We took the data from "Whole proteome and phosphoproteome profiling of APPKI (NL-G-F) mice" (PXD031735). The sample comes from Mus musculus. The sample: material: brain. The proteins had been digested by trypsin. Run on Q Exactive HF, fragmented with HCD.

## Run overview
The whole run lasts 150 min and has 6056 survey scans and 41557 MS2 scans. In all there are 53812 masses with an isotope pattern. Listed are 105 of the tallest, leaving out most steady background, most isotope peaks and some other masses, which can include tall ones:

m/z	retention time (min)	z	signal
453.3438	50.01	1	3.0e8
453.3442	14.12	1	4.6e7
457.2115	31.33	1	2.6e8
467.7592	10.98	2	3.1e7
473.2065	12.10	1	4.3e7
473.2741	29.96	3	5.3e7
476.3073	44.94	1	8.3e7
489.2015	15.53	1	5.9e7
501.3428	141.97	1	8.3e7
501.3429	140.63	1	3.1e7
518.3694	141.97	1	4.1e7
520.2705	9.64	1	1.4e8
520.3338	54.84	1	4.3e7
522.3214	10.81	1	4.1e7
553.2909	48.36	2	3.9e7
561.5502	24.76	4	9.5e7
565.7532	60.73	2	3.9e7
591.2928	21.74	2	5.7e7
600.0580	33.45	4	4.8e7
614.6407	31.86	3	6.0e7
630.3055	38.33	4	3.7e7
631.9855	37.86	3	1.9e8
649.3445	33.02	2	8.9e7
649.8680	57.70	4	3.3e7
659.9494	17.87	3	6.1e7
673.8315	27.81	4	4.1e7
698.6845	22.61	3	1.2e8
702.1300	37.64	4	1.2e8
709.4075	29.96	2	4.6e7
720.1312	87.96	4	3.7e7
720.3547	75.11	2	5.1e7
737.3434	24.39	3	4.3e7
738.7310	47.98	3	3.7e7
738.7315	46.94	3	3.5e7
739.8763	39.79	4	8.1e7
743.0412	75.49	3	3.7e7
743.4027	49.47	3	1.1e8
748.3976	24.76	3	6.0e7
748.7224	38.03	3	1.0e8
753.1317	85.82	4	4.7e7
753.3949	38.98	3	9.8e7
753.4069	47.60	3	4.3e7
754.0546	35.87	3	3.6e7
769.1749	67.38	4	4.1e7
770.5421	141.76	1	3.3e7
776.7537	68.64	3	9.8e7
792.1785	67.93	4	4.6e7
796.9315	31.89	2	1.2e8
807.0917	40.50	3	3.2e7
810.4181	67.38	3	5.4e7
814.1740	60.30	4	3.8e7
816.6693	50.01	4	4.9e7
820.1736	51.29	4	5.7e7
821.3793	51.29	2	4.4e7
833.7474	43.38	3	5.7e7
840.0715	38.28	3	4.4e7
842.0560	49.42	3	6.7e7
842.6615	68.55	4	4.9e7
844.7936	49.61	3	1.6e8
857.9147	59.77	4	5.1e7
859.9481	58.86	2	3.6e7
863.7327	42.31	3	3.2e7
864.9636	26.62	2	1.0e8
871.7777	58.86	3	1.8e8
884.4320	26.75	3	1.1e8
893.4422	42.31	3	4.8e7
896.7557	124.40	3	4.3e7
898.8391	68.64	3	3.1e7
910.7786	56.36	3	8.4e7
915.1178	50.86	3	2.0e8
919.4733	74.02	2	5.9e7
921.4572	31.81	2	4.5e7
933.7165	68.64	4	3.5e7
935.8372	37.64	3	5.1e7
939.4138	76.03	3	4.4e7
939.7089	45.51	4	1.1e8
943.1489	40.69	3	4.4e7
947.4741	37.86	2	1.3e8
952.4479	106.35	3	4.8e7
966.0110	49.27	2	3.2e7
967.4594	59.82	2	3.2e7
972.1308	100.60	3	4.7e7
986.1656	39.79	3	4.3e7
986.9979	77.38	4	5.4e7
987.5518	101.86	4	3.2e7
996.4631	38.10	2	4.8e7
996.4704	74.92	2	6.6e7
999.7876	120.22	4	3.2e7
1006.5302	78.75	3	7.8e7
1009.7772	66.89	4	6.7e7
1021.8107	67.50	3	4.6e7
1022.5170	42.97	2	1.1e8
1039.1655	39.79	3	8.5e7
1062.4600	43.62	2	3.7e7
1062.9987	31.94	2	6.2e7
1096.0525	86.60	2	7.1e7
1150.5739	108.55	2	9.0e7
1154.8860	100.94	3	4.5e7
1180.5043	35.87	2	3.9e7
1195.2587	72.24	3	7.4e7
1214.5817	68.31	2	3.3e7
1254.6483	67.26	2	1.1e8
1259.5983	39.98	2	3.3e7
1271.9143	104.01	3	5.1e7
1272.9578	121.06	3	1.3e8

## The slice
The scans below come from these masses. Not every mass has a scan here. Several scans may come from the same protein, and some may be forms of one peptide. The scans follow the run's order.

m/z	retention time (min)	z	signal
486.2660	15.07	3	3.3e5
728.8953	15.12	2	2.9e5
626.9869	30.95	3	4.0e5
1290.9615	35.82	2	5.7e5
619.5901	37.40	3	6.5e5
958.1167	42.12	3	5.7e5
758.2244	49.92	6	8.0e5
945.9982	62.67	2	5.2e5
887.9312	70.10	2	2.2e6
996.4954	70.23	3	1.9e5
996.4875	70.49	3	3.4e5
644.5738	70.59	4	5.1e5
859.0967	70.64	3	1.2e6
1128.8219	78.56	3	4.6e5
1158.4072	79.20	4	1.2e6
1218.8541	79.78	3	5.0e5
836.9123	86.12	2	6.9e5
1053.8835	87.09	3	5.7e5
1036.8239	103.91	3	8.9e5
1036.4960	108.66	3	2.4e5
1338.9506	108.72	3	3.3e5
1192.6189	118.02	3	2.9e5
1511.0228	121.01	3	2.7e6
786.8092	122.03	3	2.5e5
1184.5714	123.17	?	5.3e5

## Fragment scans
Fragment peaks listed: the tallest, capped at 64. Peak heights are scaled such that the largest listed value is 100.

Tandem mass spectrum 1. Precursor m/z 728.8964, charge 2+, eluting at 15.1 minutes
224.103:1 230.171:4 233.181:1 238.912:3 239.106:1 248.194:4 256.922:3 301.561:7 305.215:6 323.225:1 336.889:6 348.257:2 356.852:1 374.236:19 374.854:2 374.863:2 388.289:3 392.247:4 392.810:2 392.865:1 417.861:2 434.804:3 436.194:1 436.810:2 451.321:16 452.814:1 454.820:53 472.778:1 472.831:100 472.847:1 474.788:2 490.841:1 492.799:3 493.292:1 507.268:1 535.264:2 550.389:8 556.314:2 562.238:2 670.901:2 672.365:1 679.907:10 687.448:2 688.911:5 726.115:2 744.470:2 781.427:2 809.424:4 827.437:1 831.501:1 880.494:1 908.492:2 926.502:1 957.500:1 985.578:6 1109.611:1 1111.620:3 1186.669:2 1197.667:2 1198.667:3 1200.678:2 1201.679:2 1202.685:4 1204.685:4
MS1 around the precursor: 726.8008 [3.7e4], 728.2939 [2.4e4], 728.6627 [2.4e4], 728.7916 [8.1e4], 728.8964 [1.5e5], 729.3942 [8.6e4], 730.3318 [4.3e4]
Matched peaks:
m/z 305.215: intact tag
m/z 451.321: y1
m/z 493.292: y7^2
m/z 550.389: y2
m/z 672.365: b5-H3PO4
m/z 679.907: precursor-H3PO4^2
m/z 687.448: y3
m/z 744.470: y4
m/z 809.424: b6-H3PO4
m/z 831.501: y5
m/z 908.492: b7-H3PO4
m/z 985.578: y7
Sequences that fit:
  (tmtpro)-S(ph)PGSGHVK(tmtpro) (99%)

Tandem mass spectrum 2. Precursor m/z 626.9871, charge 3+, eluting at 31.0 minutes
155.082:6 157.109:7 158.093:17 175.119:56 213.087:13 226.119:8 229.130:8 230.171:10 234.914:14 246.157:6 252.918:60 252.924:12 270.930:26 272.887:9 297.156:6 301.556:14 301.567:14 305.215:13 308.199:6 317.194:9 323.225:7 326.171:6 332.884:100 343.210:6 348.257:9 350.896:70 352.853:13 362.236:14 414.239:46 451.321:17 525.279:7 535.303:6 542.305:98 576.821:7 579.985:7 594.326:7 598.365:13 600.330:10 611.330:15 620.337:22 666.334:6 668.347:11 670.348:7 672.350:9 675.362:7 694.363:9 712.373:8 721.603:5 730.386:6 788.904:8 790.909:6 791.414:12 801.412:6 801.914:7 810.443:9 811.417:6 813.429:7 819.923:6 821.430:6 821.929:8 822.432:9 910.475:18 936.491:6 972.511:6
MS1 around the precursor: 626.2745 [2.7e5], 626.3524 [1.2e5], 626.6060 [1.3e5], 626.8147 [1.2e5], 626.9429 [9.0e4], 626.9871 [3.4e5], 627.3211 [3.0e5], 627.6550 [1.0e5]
Matched peaks:
m/z 157.109: y1-H2O
m/z 158.093: y1-NH3
m/z 175.119: y1
m/z 226.119: int. PGA
m/z 229.130: y2-NH3
m/z 246.157: y2
m/z 297.156: int. PGAA
m/z 305.215: intact tag
m/z 308.199: b3^2
m/z 317.194: y3
m/z 326.171: int. PDL
m/z 362.236: b1
m/z 414.239: b5^2
m/z 525.279: y6-NH3
m/z 535.303: b7^2
m/z 542.305: y6
m/z 576.821: b8-H2O^2
m/z 594.326: precursor-H3PO4^3
m/z 598.365: b3-NH3
m/z 611.330: y7-H3PO4
m/z 620.337: b9-H3PO4^2
m/z 712.373: y8-H3PO4
m/z 810.443: b5-NH3
Sequences that fit:
  (tmtpro)-GPRPDLETS(ph)PGAAAR (85%)
  (tmtpro)-GPRPDLET(ph)SPGAAAR (10%)
The peaks do not settle the modification site.

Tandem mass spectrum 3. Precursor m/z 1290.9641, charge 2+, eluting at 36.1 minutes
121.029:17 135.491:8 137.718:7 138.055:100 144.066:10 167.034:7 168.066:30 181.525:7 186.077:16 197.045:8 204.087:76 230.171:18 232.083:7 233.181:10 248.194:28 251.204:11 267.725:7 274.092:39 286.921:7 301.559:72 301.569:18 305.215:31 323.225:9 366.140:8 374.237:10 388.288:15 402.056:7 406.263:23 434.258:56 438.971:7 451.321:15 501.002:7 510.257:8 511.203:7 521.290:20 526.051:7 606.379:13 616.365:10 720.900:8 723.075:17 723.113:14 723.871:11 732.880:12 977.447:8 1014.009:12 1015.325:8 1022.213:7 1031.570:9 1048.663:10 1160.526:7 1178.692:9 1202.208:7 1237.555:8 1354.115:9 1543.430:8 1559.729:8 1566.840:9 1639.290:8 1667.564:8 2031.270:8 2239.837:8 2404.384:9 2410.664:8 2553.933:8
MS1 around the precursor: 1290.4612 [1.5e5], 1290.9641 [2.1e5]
Matched peaks: none made
Sequences that fit: none found

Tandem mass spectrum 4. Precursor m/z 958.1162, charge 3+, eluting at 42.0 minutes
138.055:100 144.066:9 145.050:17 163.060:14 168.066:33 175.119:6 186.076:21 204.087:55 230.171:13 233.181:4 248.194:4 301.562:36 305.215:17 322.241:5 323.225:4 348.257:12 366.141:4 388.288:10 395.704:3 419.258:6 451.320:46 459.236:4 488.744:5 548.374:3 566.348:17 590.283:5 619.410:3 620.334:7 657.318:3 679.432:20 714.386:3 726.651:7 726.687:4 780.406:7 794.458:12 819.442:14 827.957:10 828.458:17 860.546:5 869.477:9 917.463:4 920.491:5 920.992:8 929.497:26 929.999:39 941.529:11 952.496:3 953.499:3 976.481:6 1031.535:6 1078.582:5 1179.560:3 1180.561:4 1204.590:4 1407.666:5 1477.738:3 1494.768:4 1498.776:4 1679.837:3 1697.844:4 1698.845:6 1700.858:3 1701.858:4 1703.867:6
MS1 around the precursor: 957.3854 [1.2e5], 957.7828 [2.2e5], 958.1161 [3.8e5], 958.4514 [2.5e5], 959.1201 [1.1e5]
Matched peaks:
m/z 138.055: oxonium HexNAc fragment
m/z 144.066: oxonium HexNAc fragment
m/z 168.066: oxonium HexNAc-2H2O
m/z 186.076: oxonium HexNAc-H2O
m/z 204.087: oxonium HexNAc
m/z 305.215: intact tag
m/z 366.141: oxonium HexHexNAc
m/z 419.258: b1
m/z 451.320: y1
m/z 488.744: b6^2
m/z 566.348: y2
m/z 679.432: y3
m/z 714.386: b4
m/z 794.458: y4
m/z 827.957: Y0^2
m/z 828.458: Y0^2+i
m/z 929.497: Y1^2
m/z 929.999: Y1^2+i
m/z 941.529: y5
m/z 976.481: b6
m/z 1078.582: y6
m/z 1204.590: b8
Sequences that fit:
  (tmtpro)-N(HexNAc2Hex5)GTHFDIDK(tmtpro) via the M+1 peak (90%)

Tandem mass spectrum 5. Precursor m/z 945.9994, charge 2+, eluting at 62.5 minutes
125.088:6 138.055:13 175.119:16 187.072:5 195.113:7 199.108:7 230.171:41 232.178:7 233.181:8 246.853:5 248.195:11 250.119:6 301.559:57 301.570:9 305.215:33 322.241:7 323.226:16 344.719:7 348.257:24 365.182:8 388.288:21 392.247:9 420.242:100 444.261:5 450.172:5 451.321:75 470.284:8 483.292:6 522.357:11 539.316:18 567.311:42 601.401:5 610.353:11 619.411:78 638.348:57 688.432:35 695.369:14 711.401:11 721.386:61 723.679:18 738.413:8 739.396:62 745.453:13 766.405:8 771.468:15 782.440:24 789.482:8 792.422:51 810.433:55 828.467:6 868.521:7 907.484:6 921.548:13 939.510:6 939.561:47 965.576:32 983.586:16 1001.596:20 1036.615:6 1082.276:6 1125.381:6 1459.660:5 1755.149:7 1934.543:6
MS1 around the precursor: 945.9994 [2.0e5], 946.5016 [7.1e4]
Matched peaks:
m/z 195.113: int. PP
m/z 199.108: int. PT
m/z 305.215: intact tag
m/z 392.247: a1
m/z 420.242: b1
m/z 451.321: y1
m/z 522.357: y2
m/z 539.316: a2
m/z 567.311: b2
m/z 601.401: y3-H2O
m/z 610.353: a3
m/z 619.411: y3
m/z 638.348: b3
m/z 688.432: y4-H3PO4
m/z 711.401: a4
m/z 721.386: b4-H2O
m/z 739.396: b4
m/z 782.440: a5
m/z 789.482: y5-H3PO4
m/z 792.422: b5-H2O
m/z 810.433: b5
m/z 907.484: b6
m/z 983.586: y7-H3PO4
Sequences that fit:
  (tmtpro)-DFATAPPTS(ph)PAK(tmtpro) (98%)

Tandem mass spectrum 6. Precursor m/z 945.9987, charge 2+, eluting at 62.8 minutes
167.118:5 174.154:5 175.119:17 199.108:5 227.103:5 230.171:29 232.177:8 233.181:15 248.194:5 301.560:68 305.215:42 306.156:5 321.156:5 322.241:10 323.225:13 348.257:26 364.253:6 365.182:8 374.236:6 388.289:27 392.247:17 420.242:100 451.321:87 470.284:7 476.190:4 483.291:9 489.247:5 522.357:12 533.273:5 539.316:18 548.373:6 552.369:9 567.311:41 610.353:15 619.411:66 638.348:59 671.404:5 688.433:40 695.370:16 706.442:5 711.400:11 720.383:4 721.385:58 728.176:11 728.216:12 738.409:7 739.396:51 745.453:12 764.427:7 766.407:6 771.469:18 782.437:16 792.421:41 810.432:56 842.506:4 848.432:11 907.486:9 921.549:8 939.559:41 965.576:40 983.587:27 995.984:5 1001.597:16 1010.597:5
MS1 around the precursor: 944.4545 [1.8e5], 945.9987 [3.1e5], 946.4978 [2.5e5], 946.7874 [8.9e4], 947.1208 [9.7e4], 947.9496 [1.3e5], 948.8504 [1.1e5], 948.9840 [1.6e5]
Same precursor as scan 5 and at about the same time. Shared peaks include that scan's b2, b3, b4, b5, b6, y1, y2 and y3.
Matched peaks:
m/z 199.108: int. PT
m/z 305.215: intact tag
m/z 392.247: a1
m/z 420.242: b1
m/z 451.321: y1
m/z 522.357: y2
m/z 539.316: a2
m/z 567.311: b2
m/z 610.353: a3
m/z 619.411: y3
m/z 638.348: b3
m/z 688.433: y4-H3PO4
m/z 711.400: a4
m/z 721.385: b4-H2O
m/z 739.396: b4
m/z 782.437: a5
m/z 792.421: b5-H2O
m/z 810.432: b5
m/z 907.486: b6
m/z 983.587: y7-H3PO4
Sequences that fit:
  (tmtpro)-DFATAPPTS(ph)PAK(tmtpro) (70%)
  (tmtpro)-DFATAPPT(ph)SPAK(tmtpro) (25%)
The peaks do not settle the modification site.

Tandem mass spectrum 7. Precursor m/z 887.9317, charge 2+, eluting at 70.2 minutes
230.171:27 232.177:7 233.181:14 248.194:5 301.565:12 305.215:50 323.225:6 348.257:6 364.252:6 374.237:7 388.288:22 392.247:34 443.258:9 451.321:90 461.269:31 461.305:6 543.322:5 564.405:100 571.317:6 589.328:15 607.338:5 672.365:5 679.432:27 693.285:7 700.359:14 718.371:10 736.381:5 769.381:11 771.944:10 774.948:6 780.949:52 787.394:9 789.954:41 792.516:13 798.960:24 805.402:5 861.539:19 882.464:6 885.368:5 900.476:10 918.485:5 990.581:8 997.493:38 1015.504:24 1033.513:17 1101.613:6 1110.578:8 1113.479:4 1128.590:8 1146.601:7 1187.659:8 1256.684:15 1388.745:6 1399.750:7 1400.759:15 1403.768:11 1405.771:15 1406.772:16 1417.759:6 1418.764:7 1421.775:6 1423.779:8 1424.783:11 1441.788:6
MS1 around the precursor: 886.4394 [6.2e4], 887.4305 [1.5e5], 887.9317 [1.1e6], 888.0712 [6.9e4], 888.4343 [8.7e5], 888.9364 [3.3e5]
Matched peaks:
m/z 305.215: intact tag
m/z 364.252: a1
m/z 392.247: b1
m/z 451.321: y1
m/z 461.269: b2-H3PO4
m/z 564.405: y2
m/z 589.328: b3-H3PO4
m/z 679.432: y3
m/z 718.371: b4-H3PO4
m/z 792.516: y4
m/z 861.539: y5-H3PO4
m/z 885.368: b5-H3PO4
m/z 990.581: y6-H3PO4
m/z 1113.479: b7-H3PO4
Sequences that fit:
  (tmtpro)-SS(ph)QES(ph)LDIK(tmtpro) (95%)

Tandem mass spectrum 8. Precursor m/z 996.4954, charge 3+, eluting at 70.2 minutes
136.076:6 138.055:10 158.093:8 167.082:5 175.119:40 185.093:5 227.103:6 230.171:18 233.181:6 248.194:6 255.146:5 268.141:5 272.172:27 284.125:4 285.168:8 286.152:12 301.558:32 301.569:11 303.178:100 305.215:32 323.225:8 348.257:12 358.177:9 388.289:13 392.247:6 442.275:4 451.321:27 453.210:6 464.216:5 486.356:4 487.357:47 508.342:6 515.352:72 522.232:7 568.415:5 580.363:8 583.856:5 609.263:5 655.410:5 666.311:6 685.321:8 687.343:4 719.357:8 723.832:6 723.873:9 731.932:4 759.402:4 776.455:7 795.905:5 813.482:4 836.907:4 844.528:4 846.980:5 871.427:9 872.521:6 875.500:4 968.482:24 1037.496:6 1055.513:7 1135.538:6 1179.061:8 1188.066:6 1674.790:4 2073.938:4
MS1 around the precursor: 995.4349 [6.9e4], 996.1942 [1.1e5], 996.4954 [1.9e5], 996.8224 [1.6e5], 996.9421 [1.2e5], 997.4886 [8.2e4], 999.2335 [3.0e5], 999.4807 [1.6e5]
Matched peaks:
m/z 136.076: imm Y
m/z 158.093: y1-NH3
m/z 167.082: int. PS-H2O
m/z 175.119: y1
m/z 185.093: int. PS
m/z 227.103: int. EP
m/z 285.168: y2-H2O
m/z 286.152: y2-NH3
m/z 303.178: y2
m/z 305.215: intact tag
m/z 358.177: int. PPY
m/z 487.357: a2
m/z 515.352: b2
m/z 685.321: int. PPYPTE
m/z 687.343: y6
m/z 719.357: y13^2
m/z 844.528: a5
m/z 871.427: y8
m/z 872.521: b5
m/z 968.482: y9
m/z 1037.496: y10-H2O
m/z 1055.513: y10
m/z 1188.066: y22-H3PO4^2
Sequences that fit:
  (tmtpro)-PLPPYPTEPSS(ph)PERSPPSPATDQR (45%)
  (tmtpro)-PLPPYPT(ph)EPSSPERSPPSPATDQR (30%)
  (tmtpro)-PLPPYPTEPS(ph)SPERSPPSPATDQR (10%)
The peaks do not settle the modification site.

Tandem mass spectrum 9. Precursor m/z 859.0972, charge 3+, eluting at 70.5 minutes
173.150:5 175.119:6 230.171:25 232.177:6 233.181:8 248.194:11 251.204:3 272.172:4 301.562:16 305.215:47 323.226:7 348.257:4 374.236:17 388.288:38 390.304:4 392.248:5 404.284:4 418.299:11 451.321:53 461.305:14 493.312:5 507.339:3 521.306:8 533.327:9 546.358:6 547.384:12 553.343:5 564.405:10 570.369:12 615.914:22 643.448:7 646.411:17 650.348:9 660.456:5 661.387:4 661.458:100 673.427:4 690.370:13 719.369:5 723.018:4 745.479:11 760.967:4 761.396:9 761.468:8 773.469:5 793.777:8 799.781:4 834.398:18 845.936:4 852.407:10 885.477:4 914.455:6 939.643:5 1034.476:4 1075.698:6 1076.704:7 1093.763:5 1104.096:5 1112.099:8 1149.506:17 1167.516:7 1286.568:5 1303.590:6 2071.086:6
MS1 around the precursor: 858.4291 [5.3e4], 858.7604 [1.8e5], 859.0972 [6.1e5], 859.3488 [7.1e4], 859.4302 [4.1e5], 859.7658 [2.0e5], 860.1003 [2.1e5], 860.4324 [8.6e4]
Matched peaks:
m/z 305.215: intact tag
m/z 451.321: y1
m/z 521.306: b2-H3PO4
m/z 547.384: y4^2
m/z 564.405: y2
m/z 615.914: y5^2
m/z 643.448: y3-H2O
m/z 650.348: b3-H3PO4
m/z 661.458: y3
m/z 673.427: y6^2
m/z 773.469: y8^2
m/z 1093.763: y4
Sequences that fit:
  (tmtpro)-S(ph)FES(ph)DAEDHK(tmtpro)PLK(tmtpro) (99%)

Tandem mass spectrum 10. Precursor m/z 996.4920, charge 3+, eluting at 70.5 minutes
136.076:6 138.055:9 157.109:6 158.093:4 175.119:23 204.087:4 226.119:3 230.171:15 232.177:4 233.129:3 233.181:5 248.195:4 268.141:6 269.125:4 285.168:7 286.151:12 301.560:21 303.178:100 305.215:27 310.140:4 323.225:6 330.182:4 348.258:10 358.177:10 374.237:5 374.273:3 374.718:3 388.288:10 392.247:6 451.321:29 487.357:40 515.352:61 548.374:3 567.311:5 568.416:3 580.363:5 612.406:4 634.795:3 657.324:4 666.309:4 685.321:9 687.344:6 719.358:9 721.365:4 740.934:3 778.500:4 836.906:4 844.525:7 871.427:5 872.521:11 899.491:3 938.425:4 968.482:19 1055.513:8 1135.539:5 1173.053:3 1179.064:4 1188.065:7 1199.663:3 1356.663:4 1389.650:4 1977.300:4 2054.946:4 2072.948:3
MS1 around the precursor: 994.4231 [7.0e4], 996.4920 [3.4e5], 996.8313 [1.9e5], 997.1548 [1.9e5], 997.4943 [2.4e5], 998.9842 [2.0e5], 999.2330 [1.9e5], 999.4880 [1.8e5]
Matched peaks:
m/z 136.076: imm Y
m/z 157.109: y1-H2O
m/z 158.093: y1-NH3
m/z 175.119: y1
m/z 285.168: y2-H2O
m/z 286.151: y2-NH3
m/z 303.178: y2
m/z 305.215: intact tag
m/z 358.177: int. PPY
m/z 374.273: a1
m/z 487.357: a2
m/z 515.352: b2
m/z 612.406: b3
m/z 685.321: int. PPYPTE
m/z 687.344: y6
m/z 719.358: y13^2
m/z 844.525: a5
m/z 871.427: y8
m/z 872.521: b5
m/z 968.482: y9
m/z 1055.513: y10
m/z 1188.065: y22-H3PO4^2
m/z 1199.663: b8
Sequences that fit:
  (tmtpro)-PLPPYPTEPSS(ph)PERSPPSPATDQR (65%)
  (tmtpro)-PLPPYPTEPS(ph)SPERSPPSPATDQR (20%)
  something unlisted (15%)
The peaks do not settle the modification site.

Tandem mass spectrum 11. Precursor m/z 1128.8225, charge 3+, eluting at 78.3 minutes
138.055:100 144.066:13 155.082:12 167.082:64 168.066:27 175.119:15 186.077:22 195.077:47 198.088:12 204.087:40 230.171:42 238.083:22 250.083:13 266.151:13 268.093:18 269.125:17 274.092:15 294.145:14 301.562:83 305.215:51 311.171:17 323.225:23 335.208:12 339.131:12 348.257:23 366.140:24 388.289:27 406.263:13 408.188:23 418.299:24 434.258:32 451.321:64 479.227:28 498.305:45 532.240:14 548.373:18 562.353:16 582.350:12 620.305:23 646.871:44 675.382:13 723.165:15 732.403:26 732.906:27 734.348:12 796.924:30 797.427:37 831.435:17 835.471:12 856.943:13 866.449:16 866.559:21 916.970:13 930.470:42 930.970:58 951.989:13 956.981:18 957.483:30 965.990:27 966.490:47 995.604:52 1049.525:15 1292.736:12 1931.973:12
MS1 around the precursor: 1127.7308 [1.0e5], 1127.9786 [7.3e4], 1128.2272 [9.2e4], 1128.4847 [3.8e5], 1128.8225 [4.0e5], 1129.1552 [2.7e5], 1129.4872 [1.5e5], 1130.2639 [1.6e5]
Matched peaks:
m/z 305.215: intact tag
m/z 406.263: a1
m/z 434.258: b1
m/z 498.305: b3^2
m/z 582.350: b5^2
m/z 620.305: y6-CH4SO
m/z 646.871: b6^2
m/z 675.382: b7^2
m/z 732.403: b8^2
m/z 732.906: b8^2+i
m/z 734.348: y7-CH4SO
m/z 796.924: b9^2
m/z 797.427: b9^2+i
m/z 831.435: b10-H3PO4^2
m/z 866.559: b2
m/z 930.470: y9-CH4SO
m/z 995.604: b3
m/z 1292.736: b6
Sequences that fit:
  (tmtpro)-EK(tmtpro)EPAEGNES(ph)S(ph)EAPS(ph)PVNAM(ox)NSFV (50%)
  (tmtpro)-EK(tmtpro)EPAEGNES(ph)SEAPS(ph)PVNAM(ox)NS(ph)FV (20%)
  (tmtpro)-EK(tmtpro)EPAEGNES(ph)S(ph)EAPSPVNAM(ox)NS(ph)FV (5%)
  something unlisted (25%)
The peaks do not settle the modification site.

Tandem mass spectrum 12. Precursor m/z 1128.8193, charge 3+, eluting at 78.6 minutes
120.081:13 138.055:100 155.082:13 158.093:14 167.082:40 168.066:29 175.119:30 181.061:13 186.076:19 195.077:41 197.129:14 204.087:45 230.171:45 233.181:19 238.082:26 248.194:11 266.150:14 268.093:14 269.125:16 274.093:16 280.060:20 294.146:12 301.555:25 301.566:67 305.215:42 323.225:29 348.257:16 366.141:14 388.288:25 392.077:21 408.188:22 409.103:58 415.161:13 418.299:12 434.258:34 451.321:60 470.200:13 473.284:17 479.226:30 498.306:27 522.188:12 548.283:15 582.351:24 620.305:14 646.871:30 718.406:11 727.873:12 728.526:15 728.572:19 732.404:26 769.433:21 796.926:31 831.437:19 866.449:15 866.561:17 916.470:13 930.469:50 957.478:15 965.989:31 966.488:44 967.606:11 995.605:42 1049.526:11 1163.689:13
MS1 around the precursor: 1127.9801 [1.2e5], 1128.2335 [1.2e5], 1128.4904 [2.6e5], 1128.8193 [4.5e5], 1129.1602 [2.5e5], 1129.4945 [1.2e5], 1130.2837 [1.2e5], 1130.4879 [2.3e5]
Matched peaks:
m/z 120.081: imm F
m/z 305.215: intact tag
m/z 434.258: b1
m/z 498.306: b3^2
m/z 582.351: b5^2
m/z 646.871: b6^2
m/z 732.404: b8^2
m/z 796.926: b9^2
m/z 831.437: b10-H3PO4^2
m/z 866.561: b2
m/z 967.606: a3
m/z 995.605: b3
m/z 1163.689: b5
Sequences that fit:
  (tmtpro)-EK(tmtpro)EPAEGNES(ph)SEAPS(ph)PVNAM(ox)NS(ph)FV (30%)
  (tmtpro)-EK(tmtpro)EPAEGNES(ph)S(ph)EAPS(ph)PVNAM(ox)NSFV (20%)
  (tmtpro)-EK(tmtpro)EPAEGNES(ph)S(ph)EAPSPVNAM(ox)NS(ph)FV (5%)
  something unlisted (45%)
The peaks do not settle the modification site.

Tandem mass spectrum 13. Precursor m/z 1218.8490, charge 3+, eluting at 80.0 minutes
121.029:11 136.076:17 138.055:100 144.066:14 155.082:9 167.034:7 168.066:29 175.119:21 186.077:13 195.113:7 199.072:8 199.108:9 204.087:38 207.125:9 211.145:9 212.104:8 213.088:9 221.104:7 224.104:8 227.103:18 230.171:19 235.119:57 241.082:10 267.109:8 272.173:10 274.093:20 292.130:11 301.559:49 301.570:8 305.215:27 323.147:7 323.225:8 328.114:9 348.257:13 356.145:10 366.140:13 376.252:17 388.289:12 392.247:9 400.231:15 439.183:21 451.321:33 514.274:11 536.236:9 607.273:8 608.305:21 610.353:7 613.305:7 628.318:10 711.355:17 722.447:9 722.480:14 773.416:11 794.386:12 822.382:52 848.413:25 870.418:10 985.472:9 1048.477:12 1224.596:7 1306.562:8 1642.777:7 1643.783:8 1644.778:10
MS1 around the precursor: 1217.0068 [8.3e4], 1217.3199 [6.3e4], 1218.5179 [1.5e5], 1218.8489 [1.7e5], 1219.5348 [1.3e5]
Matched peaks: none made
Sequences that fit: unassigned

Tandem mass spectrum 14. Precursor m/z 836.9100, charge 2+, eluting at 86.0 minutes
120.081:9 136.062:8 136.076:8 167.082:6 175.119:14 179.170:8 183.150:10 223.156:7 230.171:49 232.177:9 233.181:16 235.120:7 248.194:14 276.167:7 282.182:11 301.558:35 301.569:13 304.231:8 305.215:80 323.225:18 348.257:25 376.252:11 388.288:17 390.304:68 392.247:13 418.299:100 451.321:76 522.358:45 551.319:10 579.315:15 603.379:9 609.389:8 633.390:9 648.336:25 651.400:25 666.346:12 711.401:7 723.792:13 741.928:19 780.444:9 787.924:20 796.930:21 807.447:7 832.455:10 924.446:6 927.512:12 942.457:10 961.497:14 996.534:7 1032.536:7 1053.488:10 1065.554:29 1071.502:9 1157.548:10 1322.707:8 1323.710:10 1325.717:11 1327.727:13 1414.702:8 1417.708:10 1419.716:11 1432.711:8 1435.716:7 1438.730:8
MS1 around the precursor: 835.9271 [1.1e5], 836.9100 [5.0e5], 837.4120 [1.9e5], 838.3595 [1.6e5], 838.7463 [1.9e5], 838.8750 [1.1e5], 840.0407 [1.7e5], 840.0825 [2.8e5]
Matched peaks:
m/z 120.081: imm F
m/z 305.215: intact tag
m/z 390.304: a1
m/z 418.299: b1
m/z 451.321: y1
m/z 522.358: y2
m/z 551.319: a2
m/z 579.315: b2
m/z 633.390: y3-H2O
m/z 648.336: b3-H3PO4
m/z 651.400: y3
m/z 780.444: y4
m/z 787.924: precursor-H3PO4^2
m/z 924.446: b5-H3PO4
m/z 927.512: y5
m/z 996.534: y6-H3PO4
m/z 1053.488: b6-H3PO4
m/z 1157.548: y7-H3PO4
Sequences that fit:
  [+304.2071]-IC[+58.0055]S[+79.9663]FEEAK[+304.2071] (90%)

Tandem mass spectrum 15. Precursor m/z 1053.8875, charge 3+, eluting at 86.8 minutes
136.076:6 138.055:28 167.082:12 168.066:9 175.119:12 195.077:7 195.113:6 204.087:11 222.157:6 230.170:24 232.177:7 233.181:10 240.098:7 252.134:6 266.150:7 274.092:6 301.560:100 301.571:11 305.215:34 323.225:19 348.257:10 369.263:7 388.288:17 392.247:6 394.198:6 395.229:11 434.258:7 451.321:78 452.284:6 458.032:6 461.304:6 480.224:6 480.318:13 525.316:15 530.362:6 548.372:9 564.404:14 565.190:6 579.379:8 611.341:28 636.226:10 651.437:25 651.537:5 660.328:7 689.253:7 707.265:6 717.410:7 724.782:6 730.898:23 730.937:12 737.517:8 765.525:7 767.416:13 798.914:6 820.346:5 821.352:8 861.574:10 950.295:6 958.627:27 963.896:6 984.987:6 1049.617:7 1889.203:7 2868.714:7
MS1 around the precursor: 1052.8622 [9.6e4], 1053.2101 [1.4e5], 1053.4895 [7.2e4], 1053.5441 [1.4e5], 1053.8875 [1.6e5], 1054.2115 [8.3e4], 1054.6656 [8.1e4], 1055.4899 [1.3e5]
Matched peaks:
m/z 305.215: intact tag
m/z 369.263: b1^2
m/z 395.229: int. PPIS
m/z 451.321: y1
m/z 525.316: b5-H3PO4^2
m/z 564.404: y2
m/z 611.341: b7-H3PO4^2
m/z 651.437: y3
m/z 660.328: b7^2
m/z 737.517: b1
m/z 798.914: b10-H3PO4^2
m/z 861.574: y5
m/z 958.627: y6
m/z 1049.617: b5-H3PO4
Sequences that fit:
  (tmtpro)-K(tmtpro)AGS(ph)DGDIM(ox)DSSTETPPISIK(tmtpro) via the M+2 peak (90%)

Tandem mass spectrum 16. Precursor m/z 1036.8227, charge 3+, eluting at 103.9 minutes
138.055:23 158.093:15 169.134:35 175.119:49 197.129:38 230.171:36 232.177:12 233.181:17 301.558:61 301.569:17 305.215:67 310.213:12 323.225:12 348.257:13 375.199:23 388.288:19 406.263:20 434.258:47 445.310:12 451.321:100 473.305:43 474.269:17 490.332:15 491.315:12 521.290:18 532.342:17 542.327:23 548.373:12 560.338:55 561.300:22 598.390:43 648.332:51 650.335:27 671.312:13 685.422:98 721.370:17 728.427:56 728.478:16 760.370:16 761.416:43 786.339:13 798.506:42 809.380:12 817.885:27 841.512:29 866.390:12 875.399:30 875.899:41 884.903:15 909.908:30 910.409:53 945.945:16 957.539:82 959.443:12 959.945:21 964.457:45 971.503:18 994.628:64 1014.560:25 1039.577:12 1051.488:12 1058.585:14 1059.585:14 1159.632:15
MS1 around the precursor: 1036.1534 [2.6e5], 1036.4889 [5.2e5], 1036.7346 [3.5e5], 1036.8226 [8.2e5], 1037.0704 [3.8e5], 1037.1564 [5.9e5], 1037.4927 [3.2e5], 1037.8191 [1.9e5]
Matched peaks:
m/z 305.215: intact tag
m/z 310.213: int. PVI
m/z 406.263: a1
m/z 434.258: b1
m/z 451.321: y1
m/z 521.290: b2
m/z 598.390: y2
m/z 650.335: b3
m/z 685.422: y3
m/z 721.370: b4
m/z 760.370: b12-H3PO4^2
m/z 798.506: y4
m/z 817.885: b13-H3PO4^2
m/z 875.399: b14-H3PO4^2
m/z 875.899: b14-H3PO4^2+i
m/z 964.457: b6
m/z 994.628: y6
m/z 1051.488: b7
Sequences that fit:
  (tmtpro)-ESEAQDSVSRGS(ph)DDS(ph)VPVISFK(tmtpro) via the M+1 peak (60%)
  (tmtpro)-ESEAQDSVS(ph)RGSDDS(ph)VPVISFK(tmtpro) via the M+1 peak (35%)
The peaks do not settle the modification site.

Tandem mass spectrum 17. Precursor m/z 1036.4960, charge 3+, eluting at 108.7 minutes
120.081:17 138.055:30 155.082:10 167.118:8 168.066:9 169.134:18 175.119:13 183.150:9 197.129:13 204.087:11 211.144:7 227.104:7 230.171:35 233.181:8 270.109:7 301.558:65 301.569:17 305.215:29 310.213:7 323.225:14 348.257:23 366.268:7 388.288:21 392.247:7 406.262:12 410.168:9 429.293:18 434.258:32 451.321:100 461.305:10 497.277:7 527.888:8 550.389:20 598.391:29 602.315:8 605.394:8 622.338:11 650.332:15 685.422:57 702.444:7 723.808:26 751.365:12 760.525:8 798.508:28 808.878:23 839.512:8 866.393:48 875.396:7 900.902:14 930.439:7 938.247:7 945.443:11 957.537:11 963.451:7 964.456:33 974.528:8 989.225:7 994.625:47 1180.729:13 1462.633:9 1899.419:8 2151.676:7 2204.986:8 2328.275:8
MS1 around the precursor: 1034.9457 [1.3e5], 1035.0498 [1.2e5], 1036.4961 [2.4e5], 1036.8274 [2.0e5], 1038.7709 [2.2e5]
Matched peaks:
m/z 120.081: imm F
m/z 305.215: intact tag
m/z 310.213: int. PVI
m/z 406.262: a1
m/z 434.258: b1
m/z 451.321: y1
m/z 598.391: y2
m/z 622.338: a3
m/z 650.332: b3
m/z 685.422: y3
m/z 798.508: y4
m/z 964.456: b6
m/z 994.625: y6
m/z 1180.729: y8
Sequences that fit:
  (tmtpro)-ESEAQDS(ph)VS(ph)RGSDDSVPVISFK(tmtpro) (30%)
  (tmtpro)-ESEAQDS(ph)VSRGS(ph)DDSVPVISFK(tmtpro) (25%)
  (tmtpro)-ESEAQDSVS(ph)RGS(ph)DDSVPVISFK(tmtpro) (10%)
  (tmtpro)-ESEAQDS(ph)VSRGSDDS(ph)VPVISFK(tmtpro) (10%)
  something unlisted (25%)
The peaks do not settle the modification site.

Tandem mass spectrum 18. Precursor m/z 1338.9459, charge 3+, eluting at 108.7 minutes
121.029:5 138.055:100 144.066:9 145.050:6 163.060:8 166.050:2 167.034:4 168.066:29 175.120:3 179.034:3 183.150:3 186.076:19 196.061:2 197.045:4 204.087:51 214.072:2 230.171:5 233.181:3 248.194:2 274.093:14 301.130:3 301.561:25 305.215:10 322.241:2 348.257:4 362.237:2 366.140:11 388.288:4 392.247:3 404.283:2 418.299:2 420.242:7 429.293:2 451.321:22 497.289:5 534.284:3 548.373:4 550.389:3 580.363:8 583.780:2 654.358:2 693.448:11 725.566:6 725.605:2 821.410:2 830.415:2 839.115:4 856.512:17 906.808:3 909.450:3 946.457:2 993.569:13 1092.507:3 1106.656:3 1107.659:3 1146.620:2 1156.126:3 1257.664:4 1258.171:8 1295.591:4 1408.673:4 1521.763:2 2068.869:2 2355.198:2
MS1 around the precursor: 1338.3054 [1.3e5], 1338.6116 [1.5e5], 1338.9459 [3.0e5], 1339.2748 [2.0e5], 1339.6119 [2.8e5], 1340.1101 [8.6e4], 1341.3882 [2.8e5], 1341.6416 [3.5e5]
Matched peaks:
m/z 138.055: oxonium HexNAc fragment
m/z 144.066: oxonium HexNAc fragment
m/z 168.066: oxonium HexNAc-2H2O
m/z 186.076: oxonium HexNAc-H2O
m/z 204.087: oxonium HexNAc
m/z 301.130: int. HY
m/z 305.215: intact tag
m/z 366.140: oxonium HexHexNAc
m/z 392.247: a1
m/z 420.242: b1
m/z 451.321: y1
m/z 497.289: y5^2
m/z 534.284: b2
m/z 580.363: y2
m/z 693.448: y3
m/z 856.512: y4
m/z 993.569: y5
m/z 1092.507: b7
m/z 1106.656: y6
m/z 1107.659: y6+i
m/z 1156.126: Y0^2
m/z 1257.664: Y1^2
m/z 1258.171: Y1^2+i
Sequences that fit:
  (tmtpro)-DN(HexNAc2Hex8)ATQEEILHYLEK(tmtpro) via the M+1 peak (90%)

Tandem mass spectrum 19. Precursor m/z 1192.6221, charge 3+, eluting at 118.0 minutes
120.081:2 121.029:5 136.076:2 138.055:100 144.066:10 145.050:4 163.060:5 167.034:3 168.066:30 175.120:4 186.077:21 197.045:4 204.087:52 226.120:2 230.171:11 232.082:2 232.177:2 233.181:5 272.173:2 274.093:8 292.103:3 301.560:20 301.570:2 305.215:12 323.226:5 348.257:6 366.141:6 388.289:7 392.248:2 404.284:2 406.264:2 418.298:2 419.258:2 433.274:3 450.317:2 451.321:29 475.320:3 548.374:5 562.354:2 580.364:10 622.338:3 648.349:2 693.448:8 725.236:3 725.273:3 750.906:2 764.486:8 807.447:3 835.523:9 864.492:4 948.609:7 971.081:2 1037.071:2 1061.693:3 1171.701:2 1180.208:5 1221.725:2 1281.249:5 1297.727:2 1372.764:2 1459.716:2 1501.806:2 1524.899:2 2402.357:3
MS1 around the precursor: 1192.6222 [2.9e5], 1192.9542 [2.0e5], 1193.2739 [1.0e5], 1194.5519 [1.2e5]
Matched peaks: none made
Sequences that fit: unidentified

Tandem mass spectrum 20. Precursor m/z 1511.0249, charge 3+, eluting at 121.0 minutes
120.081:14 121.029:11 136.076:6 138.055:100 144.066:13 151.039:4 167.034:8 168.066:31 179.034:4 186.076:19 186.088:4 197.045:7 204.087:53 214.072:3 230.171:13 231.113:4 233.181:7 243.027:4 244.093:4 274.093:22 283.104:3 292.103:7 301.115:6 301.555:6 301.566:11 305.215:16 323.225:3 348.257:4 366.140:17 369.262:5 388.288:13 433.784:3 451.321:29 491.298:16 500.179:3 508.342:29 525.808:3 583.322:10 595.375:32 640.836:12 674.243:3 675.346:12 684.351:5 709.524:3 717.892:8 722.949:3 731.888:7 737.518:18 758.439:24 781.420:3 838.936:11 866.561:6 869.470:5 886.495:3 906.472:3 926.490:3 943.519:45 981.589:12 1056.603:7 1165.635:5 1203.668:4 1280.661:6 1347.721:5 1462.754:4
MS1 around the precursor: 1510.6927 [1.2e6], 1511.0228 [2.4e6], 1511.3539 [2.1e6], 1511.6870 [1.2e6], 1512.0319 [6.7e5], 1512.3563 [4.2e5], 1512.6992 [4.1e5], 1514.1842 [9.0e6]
Matched peaks:
m/z 120.081: imm F
m/z 136.076: imm Y
m/z 186.088: int. GQ
m/z 244.093: int. NE
m/z 305.215: intact tag
m/z 369.262: b1^2
m/z 433.784: b2^2
m/z 451.321: y1
m/z 491.298: b3^2
m/z 508.342: y2
m/z 525.808: b4-H3PO4^2
m/z 583.322: b5-H3PO4^2
m/z 595.375: y3
m/z 640.836: b6-H3PO4^2
m/z 684.351: b7-H3PO4^2
m/z 709.524: a1
m/z 737.518: b1
m/z 758.439: y4
m/z 866.561: b2
m/z 869.470: y5-NH3
m/z 886.495: y5
m/z 926.490: y6-NH3
m/z 943.519: y6
m/z 981.589: b3
m/z 1056.603: y7
m/z 1165.635: b5-H3PO4
m/z 1203.668: y8
m/z 1280.661: b6-H3PO4
m/z 1347.721: y10
m/z 1462.754: y11
Sequences that fit:
  (tmtpro)-K(tmtpro)EDS(ph)DDSLVDY(ph)GEGVNGQFNEDGSFIGQYSGK(tmtpro) via the M+2 peak (95%)

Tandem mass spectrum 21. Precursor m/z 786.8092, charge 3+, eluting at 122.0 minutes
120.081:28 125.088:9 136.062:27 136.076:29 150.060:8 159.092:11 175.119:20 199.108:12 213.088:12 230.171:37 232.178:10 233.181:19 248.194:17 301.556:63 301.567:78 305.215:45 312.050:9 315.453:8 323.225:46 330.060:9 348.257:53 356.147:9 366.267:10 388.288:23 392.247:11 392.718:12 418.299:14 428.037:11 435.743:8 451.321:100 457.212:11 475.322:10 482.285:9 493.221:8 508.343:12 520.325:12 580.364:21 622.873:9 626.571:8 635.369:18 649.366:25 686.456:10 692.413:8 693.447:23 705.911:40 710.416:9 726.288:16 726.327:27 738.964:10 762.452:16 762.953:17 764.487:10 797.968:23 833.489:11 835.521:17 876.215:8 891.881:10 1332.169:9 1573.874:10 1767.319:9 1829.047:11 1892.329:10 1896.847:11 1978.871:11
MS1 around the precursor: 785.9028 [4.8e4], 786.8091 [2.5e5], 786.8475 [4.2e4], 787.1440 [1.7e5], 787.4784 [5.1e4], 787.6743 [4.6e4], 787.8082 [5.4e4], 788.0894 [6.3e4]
Matched peaks:
m/z 305.215: intact tag
m/z 451.321: y1
m/z 520.325: b4^2
m/z 580.364: y2
m/z 649.366: b6^2
m/z 693.447: y3
m/z 705.911: b7^2
m/z 762.452: b8^2
m/z 762.953: b8^2+i
m/z 764.487: y4
m/z 797.968: b9^2
m/z 833.489: b10^2
m/z 835.521: y5
Sequences that fit:
  (tmtpro)-NSTK(tmtpro)EEILAALEK(tmtpro) (98%)

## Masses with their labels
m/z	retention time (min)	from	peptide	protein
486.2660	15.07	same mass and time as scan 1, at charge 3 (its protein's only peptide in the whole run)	(tmtpro)-S(ph)PGSGHVK(tmtpro)	Trim2 (rests on one peptide)
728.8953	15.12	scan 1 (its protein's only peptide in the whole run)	(tmtpro)-S(ph)PGSGHVK(tmtpro)	Trim2 (rests on one peptide)
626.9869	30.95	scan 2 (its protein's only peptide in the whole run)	(tmtpro)-GPRPDLETS(ph)PGAAAR (site uncertain)	Carmil2 (rests on one peptide)
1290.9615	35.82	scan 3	not assigned	-
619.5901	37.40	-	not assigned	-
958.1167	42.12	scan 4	(tmtpro)-N(HexNAc2Hex5)GTHFDIDK(tmtpro) via the M+1 peak	Nrcam (or a close relative)
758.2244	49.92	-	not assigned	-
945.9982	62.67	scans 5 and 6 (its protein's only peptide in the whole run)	(tmtpro)-DFATAPPTS(ph)PAK(tmtpro)	Atg2b (rests on one peptide)
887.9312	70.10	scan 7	(tmtpro)-SS(ph)QES(ph)LDIK(tmtpro)	Rps6kc1
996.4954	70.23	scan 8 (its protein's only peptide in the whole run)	(tmtpro)-PLPPYPTEPSS(ph)PERSPPSPATDQR (site uncertain)	Carmil2 (rests on one peptide)
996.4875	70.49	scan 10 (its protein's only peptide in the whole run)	(tmtpro)-PLPPYPTEPSS(ph)PERSPPSPATDQR (site uncertain)	Carmil2 (rests on one peptide)
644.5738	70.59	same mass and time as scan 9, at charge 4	(tmtpro)-S(ph)FES(ph)DAEDHK(tmtpro)PLK(tmtpro)	Nrcam
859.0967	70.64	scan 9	(tmtpro)-S(ph)FES(ph)DAEDHK(tmtpro)PLK(tmtpro)	Nrcam
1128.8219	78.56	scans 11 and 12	(tmtpro)-EK(tmtpro)EPAEGNES(ph)S(ph)EAPS(ph)PVNAM(ox)NSFV (uncertain)	Nrcam (or a close relative), if the peptide is right
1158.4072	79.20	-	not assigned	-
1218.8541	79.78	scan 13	not assigned	-
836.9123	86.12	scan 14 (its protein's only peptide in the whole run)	[+304.2071]-IC[+58.0055]S[+79.9663]FEEAK[+304.2071]	Ppp3cb (rests on one peptide)
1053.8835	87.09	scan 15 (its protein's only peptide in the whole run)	(tmtpro)-K(tmtpro)AGS(ph)DGDIM(ox)DSSTETPPISIK(tmtpro) via the M+2 peak	Carmil2 (rests on one peptide)
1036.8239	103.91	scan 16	(tmtpro)-ESEAQDSVSRGS(ph)DDS(ph)VPVISFK(tmtpro) via the M+1 peak (site uncertain)	Rps6kc1
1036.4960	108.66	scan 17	(tmtpro)-ESEAQDS(ph)VS(ph)RGSDDSVPVISFK(tmtpro) (only a guess)	Rps6kc1, if the peptide is right
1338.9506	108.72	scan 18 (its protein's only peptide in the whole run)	(tmtpro)-DN(HexNAc2Hex8)ATQEEILHYLEK(tmtpro) via the M+1 peak	Psap (rests on one peptide)
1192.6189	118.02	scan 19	not assigned	-
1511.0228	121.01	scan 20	(tmtpro)-K(tmtpro)EDS(ph)DDSLVDY(ph)GEGVNGQFNEDGSFIGQYSGK(tmtpro) via the M+2 peak	Nrcam (or a close relative)
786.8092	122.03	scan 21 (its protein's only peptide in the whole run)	(tmtpro)-NSTK(tmtpro)EEILAALEK(tmtpro)	Psap (rests on one peptide)
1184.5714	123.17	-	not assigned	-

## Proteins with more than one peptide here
- Scans 2, 8, 10 and 15: 3 peptides of Capping protein, Arp2/3 and myosin-I linker protein 2 (Carmil2, Q3V3V9). These scans cover residues 1000-1014, 1131-1151 and 1267-1290 of its 1296 residues.
- Scans 4, 9 and 20: 3 peptides of Isoform 3 of Neuronal cell adhesion molecule (Nrcam, Q810U4-3). These scans cover residues 77-85, 1179-1191 and 1204-1235 of its 1260 residues. 2 of the peptides could also come from a close relative. Scans 11 and 12 may belong here too.
- Scans 7 and 16: 2 peptides of Ribosomal protein S6 kinase delta-1 (Rps6kc1, Q8BLK9). These scans cover residues 422-430 and 647-668 of its 1056 residues. Scan 17 may belong here too.
- Scans 18 and 21: 2 peptides of Prosaposin (Psap, Q61207). These scans cover residues 79-92 and 459-471 of its 557 residues.